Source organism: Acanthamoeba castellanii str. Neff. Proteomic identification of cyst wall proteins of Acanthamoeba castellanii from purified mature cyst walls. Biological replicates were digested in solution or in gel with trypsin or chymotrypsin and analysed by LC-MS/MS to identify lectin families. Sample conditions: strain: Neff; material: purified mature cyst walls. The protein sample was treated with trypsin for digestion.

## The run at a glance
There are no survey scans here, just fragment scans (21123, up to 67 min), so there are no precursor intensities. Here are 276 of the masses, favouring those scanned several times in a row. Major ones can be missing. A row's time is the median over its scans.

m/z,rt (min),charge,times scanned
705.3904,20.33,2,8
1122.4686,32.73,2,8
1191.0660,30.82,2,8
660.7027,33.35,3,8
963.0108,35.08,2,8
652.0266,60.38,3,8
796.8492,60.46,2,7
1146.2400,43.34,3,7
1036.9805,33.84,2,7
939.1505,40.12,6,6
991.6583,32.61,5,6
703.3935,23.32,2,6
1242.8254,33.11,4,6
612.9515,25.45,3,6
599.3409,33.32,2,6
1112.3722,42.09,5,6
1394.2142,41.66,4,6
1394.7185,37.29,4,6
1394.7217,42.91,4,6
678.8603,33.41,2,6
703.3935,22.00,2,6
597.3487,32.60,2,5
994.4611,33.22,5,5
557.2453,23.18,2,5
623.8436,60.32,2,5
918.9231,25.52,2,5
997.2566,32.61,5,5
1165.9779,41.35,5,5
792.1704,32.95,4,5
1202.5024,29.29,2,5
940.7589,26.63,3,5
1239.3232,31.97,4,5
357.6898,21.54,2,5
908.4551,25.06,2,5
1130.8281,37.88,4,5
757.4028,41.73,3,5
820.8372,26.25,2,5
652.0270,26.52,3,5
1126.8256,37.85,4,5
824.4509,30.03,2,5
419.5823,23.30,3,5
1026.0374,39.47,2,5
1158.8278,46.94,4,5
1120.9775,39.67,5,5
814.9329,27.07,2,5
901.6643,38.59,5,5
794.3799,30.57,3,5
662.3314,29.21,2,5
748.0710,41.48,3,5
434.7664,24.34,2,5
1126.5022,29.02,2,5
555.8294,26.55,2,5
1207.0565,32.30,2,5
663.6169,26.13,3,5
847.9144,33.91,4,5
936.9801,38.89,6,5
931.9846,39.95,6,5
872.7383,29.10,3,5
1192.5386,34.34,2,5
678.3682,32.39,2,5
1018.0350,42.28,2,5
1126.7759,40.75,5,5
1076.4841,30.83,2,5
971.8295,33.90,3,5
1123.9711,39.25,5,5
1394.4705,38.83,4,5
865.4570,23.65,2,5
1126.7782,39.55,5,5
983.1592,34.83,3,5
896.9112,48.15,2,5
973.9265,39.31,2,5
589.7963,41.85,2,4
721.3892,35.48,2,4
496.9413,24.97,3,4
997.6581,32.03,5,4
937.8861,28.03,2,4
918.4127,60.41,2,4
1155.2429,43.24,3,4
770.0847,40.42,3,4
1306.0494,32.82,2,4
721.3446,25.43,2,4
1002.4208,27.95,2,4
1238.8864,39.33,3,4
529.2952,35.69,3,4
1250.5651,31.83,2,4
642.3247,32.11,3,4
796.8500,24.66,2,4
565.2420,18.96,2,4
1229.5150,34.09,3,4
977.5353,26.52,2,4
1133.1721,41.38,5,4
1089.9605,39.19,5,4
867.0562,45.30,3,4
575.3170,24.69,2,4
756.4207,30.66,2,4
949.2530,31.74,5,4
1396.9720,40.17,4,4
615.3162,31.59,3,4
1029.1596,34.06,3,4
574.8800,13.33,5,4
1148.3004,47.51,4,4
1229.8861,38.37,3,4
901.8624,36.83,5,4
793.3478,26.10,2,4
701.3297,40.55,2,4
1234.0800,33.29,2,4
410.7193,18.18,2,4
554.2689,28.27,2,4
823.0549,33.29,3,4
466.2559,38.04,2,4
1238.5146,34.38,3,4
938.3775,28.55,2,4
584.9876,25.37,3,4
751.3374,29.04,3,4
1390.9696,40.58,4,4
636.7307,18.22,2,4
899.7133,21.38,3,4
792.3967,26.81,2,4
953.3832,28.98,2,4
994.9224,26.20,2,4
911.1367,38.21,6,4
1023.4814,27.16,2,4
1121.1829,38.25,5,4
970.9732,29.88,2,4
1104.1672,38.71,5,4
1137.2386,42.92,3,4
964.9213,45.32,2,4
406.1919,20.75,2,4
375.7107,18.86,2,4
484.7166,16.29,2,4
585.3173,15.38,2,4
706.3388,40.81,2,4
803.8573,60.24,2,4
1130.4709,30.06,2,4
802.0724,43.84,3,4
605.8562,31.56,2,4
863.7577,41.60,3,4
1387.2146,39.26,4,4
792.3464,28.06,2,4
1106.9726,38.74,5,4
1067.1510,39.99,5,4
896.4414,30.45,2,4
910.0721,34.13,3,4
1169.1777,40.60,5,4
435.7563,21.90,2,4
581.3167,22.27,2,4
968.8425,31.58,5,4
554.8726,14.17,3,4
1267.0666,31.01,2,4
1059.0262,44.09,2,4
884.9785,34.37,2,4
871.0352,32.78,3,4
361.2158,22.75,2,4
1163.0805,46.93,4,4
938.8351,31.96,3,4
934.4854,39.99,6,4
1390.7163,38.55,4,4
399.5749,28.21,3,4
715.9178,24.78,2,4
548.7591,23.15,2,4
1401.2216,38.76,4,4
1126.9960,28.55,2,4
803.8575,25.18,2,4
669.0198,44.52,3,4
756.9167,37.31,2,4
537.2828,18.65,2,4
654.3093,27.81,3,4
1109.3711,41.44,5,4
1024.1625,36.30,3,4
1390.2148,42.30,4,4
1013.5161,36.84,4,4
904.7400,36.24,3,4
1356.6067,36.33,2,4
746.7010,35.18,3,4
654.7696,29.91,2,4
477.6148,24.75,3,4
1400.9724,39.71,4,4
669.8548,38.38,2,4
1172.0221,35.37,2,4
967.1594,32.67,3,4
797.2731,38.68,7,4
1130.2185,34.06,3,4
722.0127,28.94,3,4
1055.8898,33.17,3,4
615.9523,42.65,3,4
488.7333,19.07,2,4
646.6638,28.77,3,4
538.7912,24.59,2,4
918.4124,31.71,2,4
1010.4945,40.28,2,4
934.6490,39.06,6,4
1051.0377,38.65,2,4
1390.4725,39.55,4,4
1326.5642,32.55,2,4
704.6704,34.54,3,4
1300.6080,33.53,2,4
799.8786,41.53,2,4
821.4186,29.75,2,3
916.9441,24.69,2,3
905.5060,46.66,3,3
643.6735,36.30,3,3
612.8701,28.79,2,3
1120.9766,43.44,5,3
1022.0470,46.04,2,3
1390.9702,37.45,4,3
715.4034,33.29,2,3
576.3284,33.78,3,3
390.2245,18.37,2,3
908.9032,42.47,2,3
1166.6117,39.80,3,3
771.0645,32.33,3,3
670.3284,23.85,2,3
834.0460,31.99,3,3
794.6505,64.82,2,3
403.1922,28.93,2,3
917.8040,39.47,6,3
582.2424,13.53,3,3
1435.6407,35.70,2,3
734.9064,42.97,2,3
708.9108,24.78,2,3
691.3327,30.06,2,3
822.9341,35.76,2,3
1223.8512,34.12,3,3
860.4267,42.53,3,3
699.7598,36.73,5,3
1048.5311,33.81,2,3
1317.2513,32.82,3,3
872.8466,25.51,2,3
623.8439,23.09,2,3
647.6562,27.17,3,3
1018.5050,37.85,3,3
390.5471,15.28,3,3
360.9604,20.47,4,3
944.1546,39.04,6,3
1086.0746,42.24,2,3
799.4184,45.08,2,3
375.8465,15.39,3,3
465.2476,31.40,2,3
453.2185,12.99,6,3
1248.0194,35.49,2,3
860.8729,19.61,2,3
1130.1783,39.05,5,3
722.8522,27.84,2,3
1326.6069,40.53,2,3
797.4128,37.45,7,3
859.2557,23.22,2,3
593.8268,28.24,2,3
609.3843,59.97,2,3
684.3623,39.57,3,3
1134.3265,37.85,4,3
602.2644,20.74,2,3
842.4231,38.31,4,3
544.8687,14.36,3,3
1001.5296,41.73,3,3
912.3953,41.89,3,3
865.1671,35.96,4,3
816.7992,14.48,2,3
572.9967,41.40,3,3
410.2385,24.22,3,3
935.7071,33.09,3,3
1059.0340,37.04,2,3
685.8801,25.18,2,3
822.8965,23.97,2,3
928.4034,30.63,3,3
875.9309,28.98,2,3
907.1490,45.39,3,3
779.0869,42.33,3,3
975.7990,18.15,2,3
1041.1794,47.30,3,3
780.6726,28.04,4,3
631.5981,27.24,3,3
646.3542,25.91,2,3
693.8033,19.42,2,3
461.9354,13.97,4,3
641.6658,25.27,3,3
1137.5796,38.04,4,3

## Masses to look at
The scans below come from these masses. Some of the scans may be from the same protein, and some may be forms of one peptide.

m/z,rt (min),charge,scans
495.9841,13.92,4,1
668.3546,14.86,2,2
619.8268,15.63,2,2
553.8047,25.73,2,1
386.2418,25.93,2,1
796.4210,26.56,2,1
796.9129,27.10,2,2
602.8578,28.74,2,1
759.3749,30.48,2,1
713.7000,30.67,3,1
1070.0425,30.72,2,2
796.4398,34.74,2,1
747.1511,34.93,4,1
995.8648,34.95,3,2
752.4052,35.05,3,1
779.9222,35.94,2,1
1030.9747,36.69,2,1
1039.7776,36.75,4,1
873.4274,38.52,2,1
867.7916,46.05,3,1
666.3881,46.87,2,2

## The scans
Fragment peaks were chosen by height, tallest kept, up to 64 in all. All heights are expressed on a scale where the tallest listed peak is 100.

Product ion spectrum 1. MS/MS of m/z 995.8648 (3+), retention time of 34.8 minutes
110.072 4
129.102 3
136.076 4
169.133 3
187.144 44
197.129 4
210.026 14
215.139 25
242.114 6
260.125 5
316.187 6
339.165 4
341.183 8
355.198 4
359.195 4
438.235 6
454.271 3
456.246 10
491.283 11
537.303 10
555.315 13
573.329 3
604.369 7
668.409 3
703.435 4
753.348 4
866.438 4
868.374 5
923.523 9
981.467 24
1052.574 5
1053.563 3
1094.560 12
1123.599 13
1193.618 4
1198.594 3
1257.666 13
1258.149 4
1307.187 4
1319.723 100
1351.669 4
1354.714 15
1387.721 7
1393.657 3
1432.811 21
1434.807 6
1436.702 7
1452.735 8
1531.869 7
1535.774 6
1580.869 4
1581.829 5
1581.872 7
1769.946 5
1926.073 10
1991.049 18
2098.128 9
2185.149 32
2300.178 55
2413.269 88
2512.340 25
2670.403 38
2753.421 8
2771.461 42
First choice: TLTGTVIDSGDGVTHVIPVAEGYVIGSSIK 99%
From: Actinrelated protein 3, putative (ACA1_396540, L8HDK5)
What each peak is:
- immonium H, 110.07
- y1-H2O, 129.10
- immonium Y, 136.08
- a2, 187.14
- b2-H2O, 197.13
- b2, 215.14
- TGT-H2O internal, 242.11
- TGT internal, 260.13
- b3, 316.19
- b4-H2O, 355.20
- TGTV internal, 359.20
- b5-H2O, 456.25
- y5, 491.28
- b6-H2O, 555.32
- b6, 573.33
- y6, 604.37
- y7, 703.44
- y9, 923.52
- y10, 1052.57
- y11, 1123.60
- b13-H2O, 1198.59
- y26 2+, 1307.19
- y13, 1319.72
- y14, 1432.81
- b15-H2O, 1436.70
- y15, 1531.87
- b16-H2O, 1535.77
- y19, 1926.07
- y21, 2098.13
- y22, 2185.15
- y23, 2300.18
- y24, 2413.27
- y25, 2512.34
- y27, 2670.40
- y28-H2O, 2753.42
- y28, 2771.46

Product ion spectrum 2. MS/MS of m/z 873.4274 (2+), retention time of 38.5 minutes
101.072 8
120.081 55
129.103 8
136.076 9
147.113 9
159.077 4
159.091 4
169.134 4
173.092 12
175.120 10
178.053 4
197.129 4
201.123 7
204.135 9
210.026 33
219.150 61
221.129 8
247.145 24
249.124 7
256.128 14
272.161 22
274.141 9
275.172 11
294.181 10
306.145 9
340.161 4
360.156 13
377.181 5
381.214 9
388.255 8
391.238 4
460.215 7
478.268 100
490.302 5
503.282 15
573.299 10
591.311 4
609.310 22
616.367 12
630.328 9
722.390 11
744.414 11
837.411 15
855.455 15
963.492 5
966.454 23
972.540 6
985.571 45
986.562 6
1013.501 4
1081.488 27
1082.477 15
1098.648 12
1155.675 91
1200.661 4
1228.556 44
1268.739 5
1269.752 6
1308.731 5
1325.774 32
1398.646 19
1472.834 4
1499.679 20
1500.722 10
First choice: FVTGLFDEDLMPSFK 99%
From: Myosin2 heavy chain, non muscle, putative (ACA1_326740, L8HMU1)
What each peak is:
- immonium F, 120.08
- y1-H2O, 129.10
- y1, 147.11
- TG internal, 159.08
- VT internal, 201.12
- a2, 219.15
- b2, 247.15
- TGL internal, 272.16
- y2, 294.18
- y3, 381.21
- y4, 478.27
- y5, 609.31
- y6, 722.39
- y7, 837.41
- y8, 966.45
- y9, 1081.49
- y10, 1228.56
- y12, 1398.65
Looks chimeric with: TATFGIGILQQIDLAGK (2+), giving b2 173.09, y2 204.14, b3 274.14, y3 275.17, y4 388.26, y5 503.28, b6 591.31, y6 616.37, y9 985.57, y10 1098.65, y11 1155.68, y13 1325.77

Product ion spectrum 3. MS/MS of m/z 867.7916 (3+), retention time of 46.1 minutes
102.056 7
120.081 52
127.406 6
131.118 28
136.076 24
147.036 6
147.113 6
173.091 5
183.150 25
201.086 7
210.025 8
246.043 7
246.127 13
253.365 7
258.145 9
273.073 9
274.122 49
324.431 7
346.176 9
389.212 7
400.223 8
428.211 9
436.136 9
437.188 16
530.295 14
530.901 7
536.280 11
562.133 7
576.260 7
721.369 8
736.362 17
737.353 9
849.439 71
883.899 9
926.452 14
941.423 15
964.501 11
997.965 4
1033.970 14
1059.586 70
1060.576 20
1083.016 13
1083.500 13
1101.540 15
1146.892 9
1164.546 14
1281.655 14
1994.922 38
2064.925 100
First choice: AEGGLLEQQLLEFNPILEAFGNAK 90%
From: Myosin2 heavy chain, non muscle, putative (ACA1_326740, L8HMU1)
What each peak is:
- immonium E, 102.06
- immonium F, 120.08
- y1, 147.11
- a2, 173.09
- b2, 201.09
- y4, 389.21
- b5, 428.21
- y10 2+, 530.30
- y5, 536.28
- y7, 736.36
- y8, 849.44
- b9, 926.45
- y10, 1059.59
- b12, 1281.66

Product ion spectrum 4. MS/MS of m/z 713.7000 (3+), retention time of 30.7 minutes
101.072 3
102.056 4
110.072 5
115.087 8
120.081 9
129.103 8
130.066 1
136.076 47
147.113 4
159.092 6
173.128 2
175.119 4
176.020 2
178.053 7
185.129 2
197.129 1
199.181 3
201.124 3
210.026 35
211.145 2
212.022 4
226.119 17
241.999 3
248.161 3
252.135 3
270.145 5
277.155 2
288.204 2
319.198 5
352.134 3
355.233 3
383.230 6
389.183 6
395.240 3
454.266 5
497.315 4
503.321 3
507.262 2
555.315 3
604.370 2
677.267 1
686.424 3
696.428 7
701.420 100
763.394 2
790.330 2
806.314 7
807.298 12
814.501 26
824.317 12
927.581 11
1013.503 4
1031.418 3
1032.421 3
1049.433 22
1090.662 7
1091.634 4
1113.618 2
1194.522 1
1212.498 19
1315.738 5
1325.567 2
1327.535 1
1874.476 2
First choice: MGYAGNTEPQYIIPTAIATK 99%
From: Actinrelated protein 3, putative (ACA1_396540, L8HDK5)
What each peak is:
- immonium Q, 101.07
- immonium E, 102.06
- y1-H2O, 129.10
- immonium Y, 136.08
- y1, 147.11
- AI internal, 185.13
- IP internal, 211.15
- PQ internal, 226.12
- y2, 248.16
- PTA-H2O internal, 252.14
- PTA internal, 270.15
- YI internal, 277.16
- y3, 319.20
- b3, 352.13
- IPTA internal, 383.23
- PQY internal, 389.18
- PTAIA internal, 454.27
- y5, 503.32
- PTAIAT internal, 555.32
- y6, 604.37
- b7-H2O, 677.27
- y7, 701.42
- b8-H2O, 806.31
- b8-NH3, 807.30
- y8, 814.50
- b8, 824.32
- y9, 927.58
- b10-H2O, 1031.42
- b10-NH3, 1032.42
- b10, 1049.43
- y10, 1090.66
- b11, 1212.50
- y12, 1315.74
- b12, 1325.57

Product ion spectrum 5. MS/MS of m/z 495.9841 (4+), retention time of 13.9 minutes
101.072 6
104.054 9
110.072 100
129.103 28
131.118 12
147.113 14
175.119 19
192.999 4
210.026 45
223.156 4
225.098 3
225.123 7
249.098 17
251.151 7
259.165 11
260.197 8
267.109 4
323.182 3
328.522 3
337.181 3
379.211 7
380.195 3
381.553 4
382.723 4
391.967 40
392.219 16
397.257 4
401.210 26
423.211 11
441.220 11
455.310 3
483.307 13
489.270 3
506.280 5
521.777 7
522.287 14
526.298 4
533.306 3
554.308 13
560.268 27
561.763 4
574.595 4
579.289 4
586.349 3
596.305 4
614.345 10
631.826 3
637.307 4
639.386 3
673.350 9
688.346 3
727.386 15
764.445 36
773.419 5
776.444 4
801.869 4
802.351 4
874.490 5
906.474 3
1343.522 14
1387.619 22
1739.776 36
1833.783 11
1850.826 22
First choice: LQHSQDDDHEHLEHLK 99%
From: SH3 domain containing protein (ACA1_277410, L8H7W0)
What each peak is:
- immonium Q, 101.07
- immonium H, 110.07
- y1-H2O, 129.10
- y1, 147.11
- b2-NH3, 225.12
- y2, 260.20
- b3, 379.21
- EHL internal, 380.20
- y3, 397.26
- y8 2+, 521.78
- y4, 526.30
- y9 2+, 579.29
- y5, 639.39
- y6, 776.44
- y13 2+, 801.87
- y11, 1387.62
- y14, 1739.78
- y15-NH3, 1850.83

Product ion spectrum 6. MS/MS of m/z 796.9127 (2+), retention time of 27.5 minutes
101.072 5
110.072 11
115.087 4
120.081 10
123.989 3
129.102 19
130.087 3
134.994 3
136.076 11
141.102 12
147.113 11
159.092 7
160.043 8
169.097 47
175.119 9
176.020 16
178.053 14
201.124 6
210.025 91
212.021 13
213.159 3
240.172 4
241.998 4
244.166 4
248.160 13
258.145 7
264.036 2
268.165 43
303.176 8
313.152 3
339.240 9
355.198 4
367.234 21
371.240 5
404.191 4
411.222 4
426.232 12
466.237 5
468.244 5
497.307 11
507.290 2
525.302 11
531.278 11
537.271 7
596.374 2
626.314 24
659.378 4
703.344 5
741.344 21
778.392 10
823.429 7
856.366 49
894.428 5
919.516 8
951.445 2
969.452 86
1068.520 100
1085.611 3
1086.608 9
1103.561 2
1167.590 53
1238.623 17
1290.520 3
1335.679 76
First choice: SGLPAVVIDN(deam)GTGYTK 99%
From: Actinrelated protein 3, putative (ACA1_396540, L8HDK5)
What each peak is:
- y1-H2O, 129.10
- y1-NH3, 130.09
- immonium Y, 136.08
- PA-CO internal, 141.10
- y1, 147.11
- PA internal, 169.10
- VI internal, 213.16
- y2, 248.16
- b3, 258.15
- GLP internal, 268.17
- b4, 355.20
- PAVV internal, 367.23
- y3, 411.22
- b5, 426.23
- y4, 468.24
- a6, 497.31
- b6-H2O, 507.29
- b6, 525.30
- y6, 626.31
- y7, 741.34
- y8, 856.37
- y9-H2O, 951.45
- y9, 969.45
- y10, 1068.52
- y11, 1167.59
- y12, 1238.62
- y13, 1335.68

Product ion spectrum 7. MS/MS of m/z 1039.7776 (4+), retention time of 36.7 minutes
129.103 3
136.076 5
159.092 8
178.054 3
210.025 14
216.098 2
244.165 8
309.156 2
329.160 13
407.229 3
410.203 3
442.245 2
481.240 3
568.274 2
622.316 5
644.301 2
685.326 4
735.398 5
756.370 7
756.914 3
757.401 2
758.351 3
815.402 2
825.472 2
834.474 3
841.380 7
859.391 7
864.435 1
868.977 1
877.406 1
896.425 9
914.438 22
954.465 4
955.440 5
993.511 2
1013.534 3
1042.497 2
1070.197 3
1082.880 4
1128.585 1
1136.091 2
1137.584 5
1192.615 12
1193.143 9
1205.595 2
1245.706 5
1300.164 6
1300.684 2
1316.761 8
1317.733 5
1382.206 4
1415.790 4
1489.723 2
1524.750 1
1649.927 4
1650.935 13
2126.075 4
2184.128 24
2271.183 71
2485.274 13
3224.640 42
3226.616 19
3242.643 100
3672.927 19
First choice: unidentified

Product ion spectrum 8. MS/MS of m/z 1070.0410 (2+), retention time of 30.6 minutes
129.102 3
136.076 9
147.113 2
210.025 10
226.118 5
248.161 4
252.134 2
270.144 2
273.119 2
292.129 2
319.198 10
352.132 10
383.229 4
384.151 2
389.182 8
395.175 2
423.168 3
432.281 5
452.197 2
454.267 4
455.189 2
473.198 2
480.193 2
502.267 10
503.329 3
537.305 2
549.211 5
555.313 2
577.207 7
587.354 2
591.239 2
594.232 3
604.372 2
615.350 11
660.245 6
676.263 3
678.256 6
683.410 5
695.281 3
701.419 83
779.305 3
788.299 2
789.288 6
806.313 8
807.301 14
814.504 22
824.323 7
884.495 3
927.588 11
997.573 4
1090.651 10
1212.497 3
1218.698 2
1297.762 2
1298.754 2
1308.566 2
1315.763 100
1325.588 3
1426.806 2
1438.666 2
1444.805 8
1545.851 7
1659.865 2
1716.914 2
The same neutral mass as scan 4, at another charge and at about the same time. The peaks in common include that scan's y2, y3, y6, y7, y8, y9, y10 and y12.
First choice: MGYAGNTEPQYIIPTAIATK 99%
From: Actinrelated protein 3, putative (ACA1_396540, L8HDK5)
What each peak is:
- y1-H2O, 129.10
- immonium Y, 136.08
- y1, 147.11
- PQ internal, 226.12
- y2, 248.16
- PTA-H2O internal, 252.13
- PTA internal, 270.14
- GNT internal, 273.12
- QY internal, 292.13
- y3, 319.20
- b3, 352.13
- IPTA internal, 383.23
- PQY internal, 389.18
- a4, 395.18
- b4, 423.17
- y4, 432.28
- a5, 452.20
- PTAIA internal, 454.27
- b5, 480.19
- PQYI internal, 502.27
- PTAIAT internal, 555.31
- b6-NH3, 577.21
- b6, 594.23
- y6, 604.37
- PQYII internal, 615.35
- b7-NH3, 678.26
- y7-H2O, 683.41
- b7, 695.28
- y7, 701.42
- b8-H2O, 806.31
- b8-NH3, 807.30
- y8, 814.50
- b8, 824.32
- y9, 927.59
- y10, 1090.65
- b11, 1212.50
- y11, 1218.70
- y12-H2O, 1297.76
- b12-NH3, 1308.57
- y12, 1315.76
- b12, 1325.59
- b13, 1438.67
- y13, 1444.81
- y14, 1545.85
- y16, 1716.91

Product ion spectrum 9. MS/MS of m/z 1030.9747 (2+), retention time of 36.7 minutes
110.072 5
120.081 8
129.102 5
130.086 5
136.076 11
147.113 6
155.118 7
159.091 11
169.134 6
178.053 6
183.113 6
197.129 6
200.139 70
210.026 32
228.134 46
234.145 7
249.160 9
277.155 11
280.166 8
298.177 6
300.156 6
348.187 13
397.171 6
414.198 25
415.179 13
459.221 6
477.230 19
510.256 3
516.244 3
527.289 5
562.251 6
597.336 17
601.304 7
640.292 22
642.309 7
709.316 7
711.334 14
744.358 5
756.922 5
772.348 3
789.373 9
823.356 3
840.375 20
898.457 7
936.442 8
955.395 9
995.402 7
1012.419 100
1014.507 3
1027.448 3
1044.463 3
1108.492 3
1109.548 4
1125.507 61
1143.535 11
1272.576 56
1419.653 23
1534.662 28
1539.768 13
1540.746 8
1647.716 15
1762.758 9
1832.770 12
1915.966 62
First choice: NIADLDFFIGDEAYENSK 99%
From: Actinrelated protein 3, putative (ACA1_396540, L8HDK5)
What each peak is:
- immonium F, 120.08
- y1-H2O, 129.10
- y1-NH3, 130.09
- immonium Y, 136.08
- y1, 147.11
- a2, 200.14
- b2, 228.13
- y2, 234.15
- IAD internal, 300.16
- y3, 348.19
- b4-NH3, 397.17
- b4, 414.20
- ADLD internal, 415.18
- y4-H2O, 459.22
- y4, 477.23
- b5-NH3, 510.26
- b5, 527.29
- y5, 640.29
- b6, 642.31
- y6, 711.33
- b7-NH3, 772.35
- b7, 789.37
- y7-NH3, 823.36
- y7, 840.38
- b8, 936.44
- y8, 955.40
- y9-NH3, 995.40
- y9, 1012.42
- y10-NH3, 1108.49
- y10, 1125.51
- y11, 1272.58
- y12, 1419.65
- y13, 1534.66
- y15, 1762.76

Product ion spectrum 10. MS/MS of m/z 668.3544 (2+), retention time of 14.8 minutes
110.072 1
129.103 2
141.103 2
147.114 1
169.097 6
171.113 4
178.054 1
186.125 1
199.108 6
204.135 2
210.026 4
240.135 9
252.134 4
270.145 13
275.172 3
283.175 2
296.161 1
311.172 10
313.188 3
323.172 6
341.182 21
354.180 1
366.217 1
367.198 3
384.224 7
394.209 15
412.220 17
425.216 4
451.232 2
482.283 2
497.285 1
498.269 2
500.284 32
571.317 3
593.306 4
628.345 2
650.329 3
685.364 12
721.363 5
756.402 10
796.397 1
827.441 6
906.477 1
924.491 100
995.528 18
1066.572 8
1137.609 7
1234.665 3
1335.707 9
First choice: TPAAAPAAGGAPGAAGK 99%
From: Actinrelated protein 3, putative (ACA1_396540, L8HDK5)
What each peak is:
- y1-H2O, 129.10
- PA-CO internal, 141.10
- y1, 147.11
- PA internal, 169.10
- a2, 171.11
- y2-H2O, 186.13
- b2, 199.11
- y2, 204.14
- PAA internal, 240.14
- b3-H2O, 252.13
- b3, 270.15
- y3, 275.17
- PAAA internal, 311.17
- a4, 313.19
- b4-H2O, 323.17
- b4, 341.18
- PAAGG internal, 354.18
- a5, 384.22
- b5-H2O, 394.21
- b5, 412.22
- PAAGGA internal, 425.22
- y13 2+, 498.27
- y6, 500.28
- y7, 571.32
- y8, 628.35
- y9, 685.36
- y10, 756.40
- y11, 827.44
- y12, 924.49
- y13, 995.53
- y14, 1066.57
- y15, 1137.61
- y16, 1234.67
- parent, 1335.71

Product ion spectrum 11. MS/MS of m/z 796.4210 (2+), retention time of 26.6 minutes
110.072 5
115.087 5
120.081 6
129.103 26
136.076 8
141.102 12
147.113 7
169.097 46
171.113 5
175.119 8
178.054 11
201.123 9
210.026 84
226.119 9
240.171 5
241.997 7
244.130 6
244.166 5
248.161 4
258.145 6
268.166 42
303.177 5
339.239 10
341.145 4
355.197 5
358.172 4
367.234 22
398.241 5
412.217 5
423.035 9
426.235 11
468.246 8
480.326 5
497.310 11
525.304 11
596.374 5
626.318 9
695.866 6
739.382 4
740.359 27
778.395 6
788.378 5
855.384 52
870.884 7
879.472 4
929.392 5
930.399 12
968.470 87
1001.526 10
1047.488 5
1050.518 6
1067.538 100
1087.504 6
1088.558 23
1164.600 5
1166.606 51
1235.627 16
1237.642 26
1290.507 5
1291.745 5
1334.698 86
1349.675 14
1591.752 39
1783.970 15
Relative to scan 6, the neutral mass is about 0.98 Da lighter. Recurring here: scan 6's b3, b4, b5, b6, y1, y2, y4 and y6. Shifted by that mass: that scan's y7 to 740.36, y8 to 855.38, y9 to 968.47, y10 to 1067.54, y11 to 1166.61.
First choice: SGLPAVVIDNGTGYTK 99%
From: Actinrelated protein 3, putative (ACA1_396540, L8HDK5)
What each peak is:
- y1-H2O, 129.10
- immonium Y, 136.08
- PA-CO internal, 141.10
- y1, 147.11
- PA internal, 169.10
- GL internal, 171.11
- y2, 248.16
- b3, 258.15
- GLP internal, 268.17
- b4, 355.20
- PAVV internal, 367.23
- a5, 398.24
- b5, 426.24
- y4, 468.25
- a6, 497.31
- b6, 525.30
- y6, 626.32
- y7, 740.36
- y8, 855.38
- y9, 968.47
- y10-NH3, 1050.52
- y10, 1067.54
- b13-NH3, 1164.60
- y11, 1166.61
- y12, 1237.64
- y13, 1334.70

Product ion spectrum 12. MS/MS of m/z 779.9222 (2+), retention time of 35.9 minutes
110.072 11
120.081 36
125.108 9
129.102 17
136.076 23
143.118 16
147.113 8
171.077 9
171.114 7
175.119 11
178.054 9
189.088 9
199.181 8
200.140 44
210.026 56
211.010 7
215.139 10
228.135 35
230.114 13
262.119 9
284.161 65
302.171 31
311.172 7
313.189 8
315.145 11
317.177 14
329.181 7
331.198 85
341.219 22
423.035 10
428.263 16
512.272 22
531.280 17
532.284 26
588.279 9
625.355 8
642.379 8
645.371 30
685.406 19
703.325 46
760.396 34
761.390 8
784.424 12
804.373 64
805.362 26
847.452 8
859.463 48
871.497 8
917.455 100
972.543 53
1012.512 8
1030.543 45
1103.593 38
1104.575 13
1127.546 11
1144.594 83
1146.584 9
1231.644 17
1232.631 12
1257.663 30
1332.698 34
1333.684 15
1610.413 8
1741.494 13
First choice: STLLNLLTGDAEPSK 99%
From: ABC transporter, ATPbinding domain containing protein (ACA1_037080, L8H021)
What each peak is:
- y1-H2O, 129.10
- y1, 147.11
- b2-H2O, 171.08
- b2, 189.09
- LN-CO internal, 200.14
- TL internal, 215.14
- LN internal, 228.14
- b3-H2O, 284.16
- b3, 302.17
- y3-H2O, 313.19
- y3, 331.20
- LLN internal, 341.22
- b5-NH3, 512.27
- y5, 531.28
- b6-NH3, 625.36
- b6, 642.38
- y7, 703.33
- y8, 804.37
- y9, 917.46
- y10, 1030.54
- y11-NH3, 1127.55
- y11, 1144.59
- y12, 1257.66

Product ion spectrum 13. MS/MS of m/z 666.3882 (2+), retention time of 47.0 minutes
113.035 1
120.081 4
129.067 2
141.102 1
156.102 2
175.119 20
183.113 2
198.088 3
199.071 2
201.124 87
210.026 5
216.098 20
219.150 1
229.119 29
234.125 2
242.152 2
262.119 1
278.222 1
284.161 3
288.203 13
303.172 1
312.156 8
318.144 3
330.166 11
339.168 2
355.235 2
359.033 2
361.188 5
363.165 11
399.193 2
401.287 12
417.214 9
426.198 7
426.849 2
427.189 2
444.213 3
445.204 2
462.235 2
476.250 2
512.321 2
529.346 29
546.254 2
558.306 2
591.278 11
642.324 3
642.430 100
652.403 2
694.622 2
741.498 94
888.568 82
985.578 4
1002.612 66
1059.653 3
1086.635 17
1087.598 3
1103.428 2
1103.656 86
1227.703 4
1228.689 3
First choice: DITNFVLQLLR 99%
From: Actinrelated protein 3, putative (ACA1_396540, L8HDK5)
What each peak is:
- immonium F, 120.08
- y1, 175.12
- TN-H2O internal, 198.09
- a2, 201.12
- TN internal, 216.10
- b2, 229.12
- NF-CO internal, 234.13
- LQ internal, 242.15
- NF internal, 262.12
- y2, 288.20
- b3-H2O, 312.16
- b3, 330.17
- LQL internal, 355.24
- NFV internal, 361.19
- TNF internal, 363.17
- y3, 401.29
- b4-H2O, 426.20
- b4, 444.21
- TNFV internal, 462.24
- ITNF internal, 476.25
- y4-NH3, 512.32
- y4, 529.35
- b5, 591.28
- y5, 642.43
- y6, 741.50
- y7, 888.57
- y8-NH3, 985.58
- y8, 1002.61
- y9-NH3, 1086.64
- y9, 1103.66

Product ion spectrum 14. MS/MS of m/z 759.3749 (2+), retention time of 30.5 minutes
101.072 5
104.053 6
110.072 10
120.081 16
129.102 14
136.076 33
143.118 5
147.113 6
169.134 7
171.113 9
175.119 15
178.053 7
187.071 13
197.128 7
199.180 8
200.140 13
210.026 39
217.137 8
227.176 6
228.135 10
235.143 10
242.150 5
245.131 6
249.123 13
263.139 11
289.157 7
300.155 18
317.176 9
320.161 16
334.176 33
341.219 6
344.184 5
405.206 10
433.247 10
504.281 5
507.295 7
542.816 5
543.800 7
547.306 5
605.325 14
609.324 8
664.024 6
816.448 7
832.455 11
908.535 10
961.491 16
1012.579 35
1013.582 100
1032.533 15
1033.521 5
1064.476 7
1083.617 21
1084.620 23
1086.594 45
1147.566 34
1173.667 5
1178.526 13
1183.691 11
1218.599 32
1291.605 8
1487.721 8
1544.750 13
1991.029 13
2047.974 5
First choice: DALADAENISETLR 99%
From: Myosin2 heavy chain, non muscle, putative (ACA1_326740, L8HMU1)
What each peak is:
- y1, 175.12
- b2, 187.07
- b3, 300.16
- y5, 605.33
- y7, 832.46
- y8, 961.49
- y9, 1032.53
- y10, 1147.57
- y11, 1218.60

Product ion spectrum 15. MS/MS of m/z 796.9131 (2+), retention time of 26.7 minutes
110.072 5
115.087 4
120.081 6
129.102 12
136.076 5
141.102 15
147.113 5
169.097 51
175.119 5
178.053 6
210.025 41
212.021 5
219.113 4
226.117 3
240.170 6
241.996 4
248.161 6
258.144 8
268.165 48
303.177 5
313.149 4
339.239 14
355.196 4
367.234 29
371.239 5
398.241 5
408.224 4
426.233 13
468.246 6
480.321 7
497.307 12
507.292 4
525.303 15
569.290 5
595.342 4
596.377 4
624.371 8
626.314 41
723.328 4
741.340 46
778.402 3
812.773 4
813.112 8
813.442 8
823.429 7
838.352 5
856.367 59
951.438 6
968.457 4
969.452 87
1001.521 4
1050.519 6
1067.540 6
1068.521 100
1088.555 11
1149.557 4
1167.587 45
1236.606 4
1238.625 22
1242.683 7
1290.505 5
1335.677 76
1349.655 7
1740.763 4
The same precursor as scan 6. Shared peaks include that scan's y6, y7, y8, y9, y10, y11, y12 and y13.
First choice: SGLPAVVIDN(deam)GTGYTK 99%
From: Actinrelated protein 3, putative (ACA1_396540, L8HDK5)
What each peak is:
- y1-H2O, 129.10
- immonium Y, 136.08
- PA-CO internal, 141.10
- y1, 147.11
- PA internal, 169.10
- y2, 248.16
- b3, 258.14
- GLP internal, 268.17
- b4, 355.20
- PAVV internal, 367.23
- a5, 398.24
- b5-H2O, 408.22
- b5, 426.23
- y4, 468.25
- PAVVI internal, 480.32
- a6, 497.31
- b6-H2O, 507.29
- b6, 525.30
- y5, 569.29
- PAVVID internal, 595.34
- a7, 596.38
- b7, 624.37
- y6, 626.31
- y7-H2O, 723.33
- y7, 741.34
- y8-H2O, 838.35
- y8, 856.37
- y9-H2O, 951.44
- y9, 969.45
- y10, 1068.52
- y11, 1167.59
- y12, 1238.63
- y13, 1335.68

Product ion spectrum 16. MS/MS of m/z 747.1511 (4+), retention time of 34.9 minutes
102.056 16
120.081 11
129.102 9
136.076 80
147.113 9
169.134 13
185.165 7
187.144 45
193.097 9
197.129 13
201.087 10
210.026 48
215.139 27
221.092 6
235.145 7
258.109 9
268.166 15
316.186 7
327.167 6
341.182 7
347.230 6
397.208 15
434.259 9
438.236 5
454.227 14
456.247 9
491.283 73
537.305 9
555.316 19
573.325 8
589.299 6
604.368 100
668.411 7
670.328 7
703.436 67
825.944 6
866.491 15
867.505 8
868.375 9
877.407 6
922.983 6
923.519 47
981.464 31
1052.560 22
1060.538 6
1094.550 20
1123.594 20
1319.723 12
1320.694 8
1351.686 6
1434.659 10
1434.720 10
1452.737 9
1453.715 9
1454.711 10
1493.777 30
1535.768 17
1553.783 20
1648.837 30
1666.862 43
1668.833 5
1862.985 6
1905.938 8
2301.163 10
The same neutral mass as scan 1, in a different charge state and at about the same time. Recurring here: scan 1's b6, y5, y6, y7, y9, y10, y11 and y13.
First choice: TLTGTVIDSGDGVTHVIPVAEGYVIGSSIK 98%
From: Actinrelated protein 3, putative (ACA1_396540, L8HDK5)
What each peak is:
- immonium E, 102.06
- y1-H2O, 129.10
- immonium Y, 136.08
- y1, 147.11
- a2, 187.14
- GY-CO internal, 193.10
- b2-H2O, 197.13
- AE internal, 201.09
- b2, 215.14
- GY internal, 221.09
- AEG internal, 258.11
- PVA internal, 268.17
- b3, 316.19
- y3, 347.23
- PVAE internal, 397.21
- y4, 434.26
- PVAEG internal, 454.23
- b5-H2O, 456.25
- y5, 491.28
- b6-H2O, 555.32
- b6, 573.33
- y6, 604.37
- y7, 703.44
- y8, 866.49
- b19-H2O 2+, 922.98
- y9, 923.52
- y10, 1052.56
- b22 2+, 1060.54
- y11, 1123.59
- y13, 1319.72
- b15, 1454.71
- b16-H2O, 1535.77
- b16, 1553.78
- b17-H2O, 1648.84
- b17, 1666.86
- b19, 1862.99

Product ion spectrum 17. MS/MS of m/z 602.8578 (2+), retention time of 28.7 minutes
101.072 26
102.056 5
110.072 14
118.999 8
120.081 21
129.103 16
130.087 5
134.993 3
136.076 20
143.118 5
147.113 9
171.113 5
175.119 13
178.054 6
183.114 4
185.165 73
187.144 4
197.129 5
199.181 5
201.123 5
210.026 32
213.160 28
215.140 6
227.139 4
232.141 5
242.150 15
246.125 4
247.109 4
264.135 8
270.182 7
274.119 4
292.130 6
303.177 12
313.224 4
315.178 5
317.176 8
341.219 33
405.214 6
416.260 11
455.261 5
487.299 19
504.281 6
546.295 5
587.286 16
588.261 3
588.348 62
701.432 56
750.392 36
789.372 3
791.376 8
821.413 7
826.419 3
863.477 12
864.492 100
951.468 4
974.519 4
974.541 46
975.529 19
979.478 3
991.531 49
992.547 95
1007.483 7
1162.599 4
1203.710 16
First choice: VIQYLTAIAGR 99%
From: Myosin2 heavy chain, non muscle, putative (ACA1_326740, L8HMU1)
What each peak is:
- immonium Q, 101.07
- immonium Y, 136.08
- y1, 175.12
- a2, 185.17
- LT-CO internal, 187.14
- LT-H2O internal, 197.13
- b2, 213.16
- LT internal, 215.14
- y2, 232.14
- IQ internal, 242.15
- QY-CO internal, 264.14
- QY internal, 292.13
- y3, 303.18
- a3, 313.22
- b3, 341.22
- IQY internal, 405.21
- y4, 416.26
- y5, 487.30
- b4, 504.28
- y6, 588.35
- y7, 701.43
- y8, 864.49
- y9-H2O, 974.54
- y9-NH3, 975.53
- y9, 992.55

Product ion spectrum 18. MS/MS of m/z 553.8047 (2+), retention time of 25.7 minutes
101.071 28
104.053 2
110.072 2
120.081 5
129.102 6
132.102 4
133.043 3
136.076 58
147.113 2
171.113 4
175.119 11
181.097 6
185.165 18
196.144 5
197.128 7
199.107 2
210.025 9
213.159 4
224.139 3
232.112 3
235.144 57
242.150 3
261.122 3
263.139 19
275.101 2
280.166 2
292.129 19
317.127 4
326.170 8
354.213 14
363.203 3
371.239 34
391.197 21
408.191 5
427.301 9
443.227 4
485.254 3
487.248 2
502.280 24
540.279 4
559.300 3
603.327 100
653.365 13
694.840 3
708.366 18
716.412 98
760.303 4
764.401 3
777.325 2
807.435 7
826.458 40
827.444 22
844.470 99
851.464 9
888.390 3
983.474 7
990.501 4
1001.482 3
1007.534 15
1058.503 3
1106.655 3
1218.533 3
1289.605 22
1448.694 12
First choice: VYQITMPVR 99%
From: Actinrelated protein 3, putative (ACA1_396540, L8HDK5)
What each peak is:
- immonium Q, 101.07
- immonium M, 104.05
- immonium Y, 136.08
- y1, 175.12
- PV internal, 197.13
- a2, 235.14
- QI internal, 242.15
- b2, 263.14
- YQ internal, 292.13
- y3-NH3, 354.21
- a3, 363.20
- y3, 371.24
- b3, 391.20
- y4-NH3, 485.25
- y4, 502.28
- y5, 603.33
- y6, 716.41
- y7-H2O, 826.46
- y7-NH3, 827.44
- y7, 844.47
- y8-NH3, 990.50
- y8, 1007.53

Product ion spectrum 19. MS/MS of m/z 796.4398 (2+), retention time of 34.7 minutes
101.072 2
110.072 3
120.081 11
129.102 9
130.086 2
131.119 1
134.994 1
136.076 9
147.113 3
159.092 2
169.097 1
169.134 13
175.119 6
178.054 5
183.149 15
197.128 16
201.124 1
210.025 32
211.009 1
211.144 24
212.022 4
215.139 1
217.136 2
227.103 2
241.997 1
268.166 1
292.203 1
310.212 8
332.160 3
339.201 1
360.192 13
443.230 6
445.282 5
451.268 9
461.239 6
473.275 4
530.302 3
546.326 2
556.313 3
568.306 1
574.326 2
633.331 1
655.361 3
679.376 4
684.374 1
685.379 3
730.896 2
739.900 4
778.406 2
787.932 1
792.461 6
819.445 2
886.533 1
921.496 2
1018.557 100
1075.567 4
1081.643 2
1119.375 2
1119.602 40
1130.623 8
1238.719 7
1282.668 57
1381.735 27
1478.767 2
First choice: LPVYTPEIIDIYR 99%
From: Myosin2 heavy chain, non muscle, putative (ACA1_326740, L8HMU1)
What each peak is:
- immonium Y, 136.08
- PV-CO internal, 169.13
- y1, 175.12
- a2, 183.15
- PV internal, 197.13
- b2, 211.14
- PE internal, 227.10
- b3-H2O, 292.20
- b3, 310.21
- PVY internal, 360.19
- a4, 445.28
- y3, 451.27
- PVYT internal, 461.24
- b4, 473.28
- a5, 546.33
- b5-H2O, 556.31
- b5, 574.33
- y10-NH3 2+, 633.33
- y5, 679.38
- y12-H2O 2+, 730.90
- y12 2+, 739.90
- parent-NH3 2+, 787.93
- y6, 792.46
- y7, 921.50
- y8, 1018.56
- y9, 1119.60
- y10, 1282.67
- y11, 1381.74

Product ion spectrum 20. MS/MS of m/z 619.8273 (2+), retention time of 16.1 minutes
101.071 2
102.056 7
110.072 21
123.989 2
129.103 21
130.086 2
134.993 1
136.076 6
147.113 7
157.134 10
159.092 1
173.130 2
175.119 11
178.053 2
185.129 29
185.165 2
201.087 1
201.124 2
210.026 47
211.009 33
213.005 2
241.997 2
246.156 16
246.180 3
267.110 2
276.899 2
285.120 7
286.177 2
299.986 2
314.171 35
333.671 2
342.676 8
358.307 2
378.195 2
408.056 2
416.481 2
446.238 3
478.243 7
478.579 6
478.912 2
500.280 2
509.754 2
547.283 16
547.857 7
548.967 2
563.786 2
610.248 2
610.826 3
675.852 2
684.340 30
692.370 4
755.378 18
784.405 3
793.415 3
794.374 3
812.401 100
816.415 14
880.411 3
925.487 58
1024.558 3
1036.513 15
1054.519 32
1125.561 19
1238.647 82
First choice: LAEIGAHTAEAR 99%
From: ABC transporter, ATPbinding domain containing protein (ACA1_037080, L8H021)
What each peak is:
- immonium E, 102.06
- immonium H, 110.07
- a2, 157.13
- y1, 175.12
- b2, 185.13
- AE internal, 201.09
- y2, 246.16
- a3, 286.18
- b3, 314.17
- y6-H2O 2+, 333.67
- y6 2+, 342.68
- y7 2+, 378.20
- y4, 446.24
- y5, 547.28
- parent-H2O 2+, 610.83
- y6, 684.34
- b7, 692.37
- y7, 755.38
- b8, 793.42
- y8, 812.40
- y9, 925.49
- y10-H2O, 1036.51
- y10, 1054.52
- y11, 1125.56
- parent, 1238.65

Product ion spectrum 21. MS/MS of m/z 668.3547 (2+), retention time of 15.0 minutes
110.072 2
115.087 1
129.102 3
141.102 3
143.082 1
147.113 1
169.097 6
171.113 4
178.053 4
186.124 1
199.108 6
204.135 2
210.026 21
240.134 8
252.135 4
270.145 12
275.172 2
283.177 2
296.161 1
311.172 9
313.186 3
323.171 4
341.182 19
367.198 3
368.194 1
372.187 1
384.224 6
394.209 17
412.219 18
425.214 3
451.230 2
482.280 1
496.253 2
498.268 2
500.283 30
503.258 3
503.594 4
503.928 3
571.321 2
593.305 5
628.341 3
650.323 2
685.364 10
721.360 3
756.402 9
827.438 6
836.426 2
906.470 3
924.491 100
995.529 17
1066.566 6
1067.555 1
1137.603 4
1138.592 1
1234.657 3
Same precursor as scan 10 and at about the same time. Recurring here: that scan's y10, y11, y12, y13, y13 2+, y14, y15 and y16.
First choice: TPAAAPAAGGAPGAAGK 99%
From: Actinrelated protein 3, putative (ACA1_396540, L8HDK5)
What each peak is:
- AA-CO internal, 115.09
- y1-H2O, 129.10
- PA-CO internal, 141.10
- AA internal, 143.08
- y1, 147.11
- PA internal, 169.10
- a2, 171.11
- y2-H2O, 186.12
- b2, 199.11
- y2, 204.14
- PAA internal, 240.13
- b3-H2O, 252.14
- b3, 270.15
- y3, 275.17
- PAAA internal, 311.17
- a4, 313.19
- b4-H2O, 323.17
- b4, 341.18
- a5, 384.22
- b5-H2O, 394.21
- b5, 412.22
- PAAGGA internal, 425.21
- y13 2+, 498.27
- y6, 500.28
- y7, 571.32
- y8, 628.34
- y9, 685.36
- y10, 756.40
- y11, 827.44
- b11, 836.43
- y12, 924.49
- y13, 995.53
- y14, 1066.57
- y15, 1137.60
- y16, 1234.66

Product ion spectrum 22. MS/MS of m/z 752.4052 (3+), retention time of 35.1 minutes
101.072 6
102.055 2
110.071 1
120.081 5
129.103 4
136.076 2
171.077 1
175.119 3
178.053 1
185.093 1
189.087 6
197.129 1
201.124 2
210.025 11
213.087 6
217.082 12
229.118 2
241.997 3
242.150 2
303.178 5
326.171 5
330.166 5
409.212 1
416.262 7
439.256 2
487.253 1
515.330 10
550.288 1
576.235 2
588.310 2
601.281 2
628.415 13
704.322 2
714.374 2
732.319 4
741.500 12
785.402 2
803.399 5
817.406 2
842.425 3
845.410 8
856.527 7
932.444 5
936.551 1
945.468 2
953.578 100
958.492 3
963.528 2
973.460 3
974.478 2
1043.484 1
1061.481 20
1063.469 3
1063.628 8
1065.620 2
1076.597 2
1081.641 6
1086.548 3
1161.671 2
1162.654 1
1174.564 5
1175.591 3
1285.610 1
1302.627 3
First choice: SEIMDKVEEIQPDILVLGAR 99%
From: Universal stress protein (UspA) (ACA1_096590, L8GJ01)
What each peak is:
- immonium Q, 101.07
- immonium E, 102.06
- y1, 175.12
- PD-CO internal, 185.09
- a2, 189.09
- VE-CO internal, 201.12
- PD internal, 213.09
- b2, 217.08
- VE internal, 229.12
- IQ internal, 242.15
- y3, 303.18
- PDI internal, 326.17
- b3, 330.17
- y4, 416.26
- PDIL internal, 439.26
- y5, 515.33
- b5, 576.24
- y6, 628.42
- b6, 704.32
- y7, 741.50
- b7, 803.40
- y8, 856.53
- b8, 932.44
- y9-NH3, 936.55
- y9, 953.58
- y17 2+, 963.53
- b9, 1061.48
- y10-H2O, 1063.63
- y10, 1081.64
- b10, 1174.56
- b11-NH3, 1285.61
- b11, 1302.63

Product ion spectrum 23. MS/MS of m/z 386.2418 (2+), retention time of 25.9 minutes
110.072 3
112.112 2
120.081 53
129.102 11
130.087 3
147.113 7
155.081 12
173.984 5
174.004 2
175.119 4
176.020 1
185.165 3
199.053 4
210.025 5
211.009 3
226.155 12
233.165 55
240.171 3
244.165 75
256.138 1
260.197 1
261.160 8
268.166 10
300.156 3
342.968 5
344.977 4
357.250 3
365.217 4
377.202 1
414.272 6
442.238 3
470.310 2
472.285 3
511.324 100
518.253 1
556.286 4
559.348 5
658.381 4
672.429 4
First choice: LFPGIPK 99%
From: ABC transporter, ATPbinding domain containing protein (ACA1_037080, L8H021)
What each peak is:
- immonium F, 120.08
- y1-H2O, 129.10
- y1-NH3, 130.09
- y1, 147.11
- PG internal, 155.08
- y2-H2O, 226.16
- a2, 233.17
- y2, 244.17
- b2, 261.16
- PGI internal, 268.17
- y3, 357.25
- PGIP internal, 365.22
- y4, 414.27
- y5, 511.32

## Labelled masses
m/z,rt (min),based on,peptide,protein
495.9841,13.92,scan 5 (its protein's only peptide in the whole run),LQHSQDDDHEHLEHLK,SH3 domain containing protein (L8H7W0) (rests on one peptide)
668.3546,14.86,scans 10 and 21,TPAAAPAAGGAPGAAGK,"Actinrelated protein 3, putative (L8HDK5)"
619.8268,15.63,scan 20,LAEIGAHTAEAR,"ABC transporter, ATPbinding domain containing protein (L8H021)"
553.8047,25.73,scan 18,VYQITMPVR,"Actinrelated protein 3, putative (L8HDK5)"
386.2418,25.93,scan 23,LFPGIPK,"ABC transporter, ATPbinding domain containing protein (L8H021)"
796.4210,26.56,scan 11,SGLPAVVIDNGTGYTK,"Actinrelated protein 3, putative (L8HDK5)"
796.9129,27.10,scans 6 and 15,SGLPAVVIDN(deam)GTGYTK,"Actinrelated protein 3, putative (L8HDK5)"
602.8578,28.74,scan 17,VIQYLTAIAGR,"Myosin2 heavy chain, non muscle, putative (L8HMU1)"
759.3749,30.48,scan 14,DALADAENISETLR,"Myosin2 heavy chain, non muscle, putative (L8HMU1)"
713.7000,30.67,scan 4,MGYAGNTEPQYIIPTAIATK,"Actinrelated protein 3, putative (L8HDK5)"
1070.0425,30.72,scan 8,MGYAGNTEPQYIIPTAIATK,"Actinrelated protein 3, putative (L8HDK5)"
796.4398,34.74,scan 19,LPVYTPEIIDIYR,"Myosin2 heavy chain, non muscle, putative (L8HMU1)"
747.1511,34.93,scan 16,TLTGTVIDSGDGVTHVIPVAEGYVIGSSIK,"Actinrelated protein 3, putative (L8HDK5)"
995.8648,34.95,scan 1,TLTGTVIDSGDGVTHVIPVAEGYVIGSSIK,"Actinrelated protein 3, putative (L8HDK5)"
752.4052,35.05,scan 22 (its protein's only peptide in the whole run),SEIMDKVEEIQPDILVLGAR,Universal stress protein (UspA) (L8GJ01) (rests on one peptide)
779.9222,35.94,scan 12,STLLNLLTGDAEPSK,"ABC transporter, ATPbinding domain containing protein (L8H021)"
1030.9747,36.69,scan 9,NIADLDFFIGDEAYENSK,"Actinrelated protein 3, putative (L8HDK5)"
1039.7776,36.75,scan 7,not assigned,-
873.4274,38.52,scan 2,FVTGLFDEDLMPSFK,"Myosin2 heavy chain, non muscle, putative (L8HMU1)"
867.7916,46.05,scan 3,AEGGLLEQQLLEFNPILEAFGNAK,"Myosin2 heavy chain, non muscle, putative (L8HMU1)"
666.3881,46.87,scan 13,DITNFVLQLLR,"Actinrelated protein 3, putative (L8HDK5)"

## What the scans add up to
- Scans 1, 4, 6, 8, 9, 10, 11, 13, 15, 16, 18 and 21: 7 peptides of Actinrelated protein 3, putative (ACA1_396540, L8HDK5). These scans cover residues 4-39, 45-88, 171-200 and 208-218 of its 428 residues.
- Scans 2, 3, 14, 17 and 19: 5 peptides of Myosin2 heavy chain, non muscle, putative (ACA1_326740, L8HMU1). These scans cover residues 135-147, 195-229, 607-621 and 1017-1030 of its 1509 residues.
- Scans 12, 20 and 23: 3 peptides of ABC transporter, ATPbinding domain containing protein (ACA1_037080, L8H021). These scans cover residues 174-180, 253-264 and 520-534 of its 699 residues.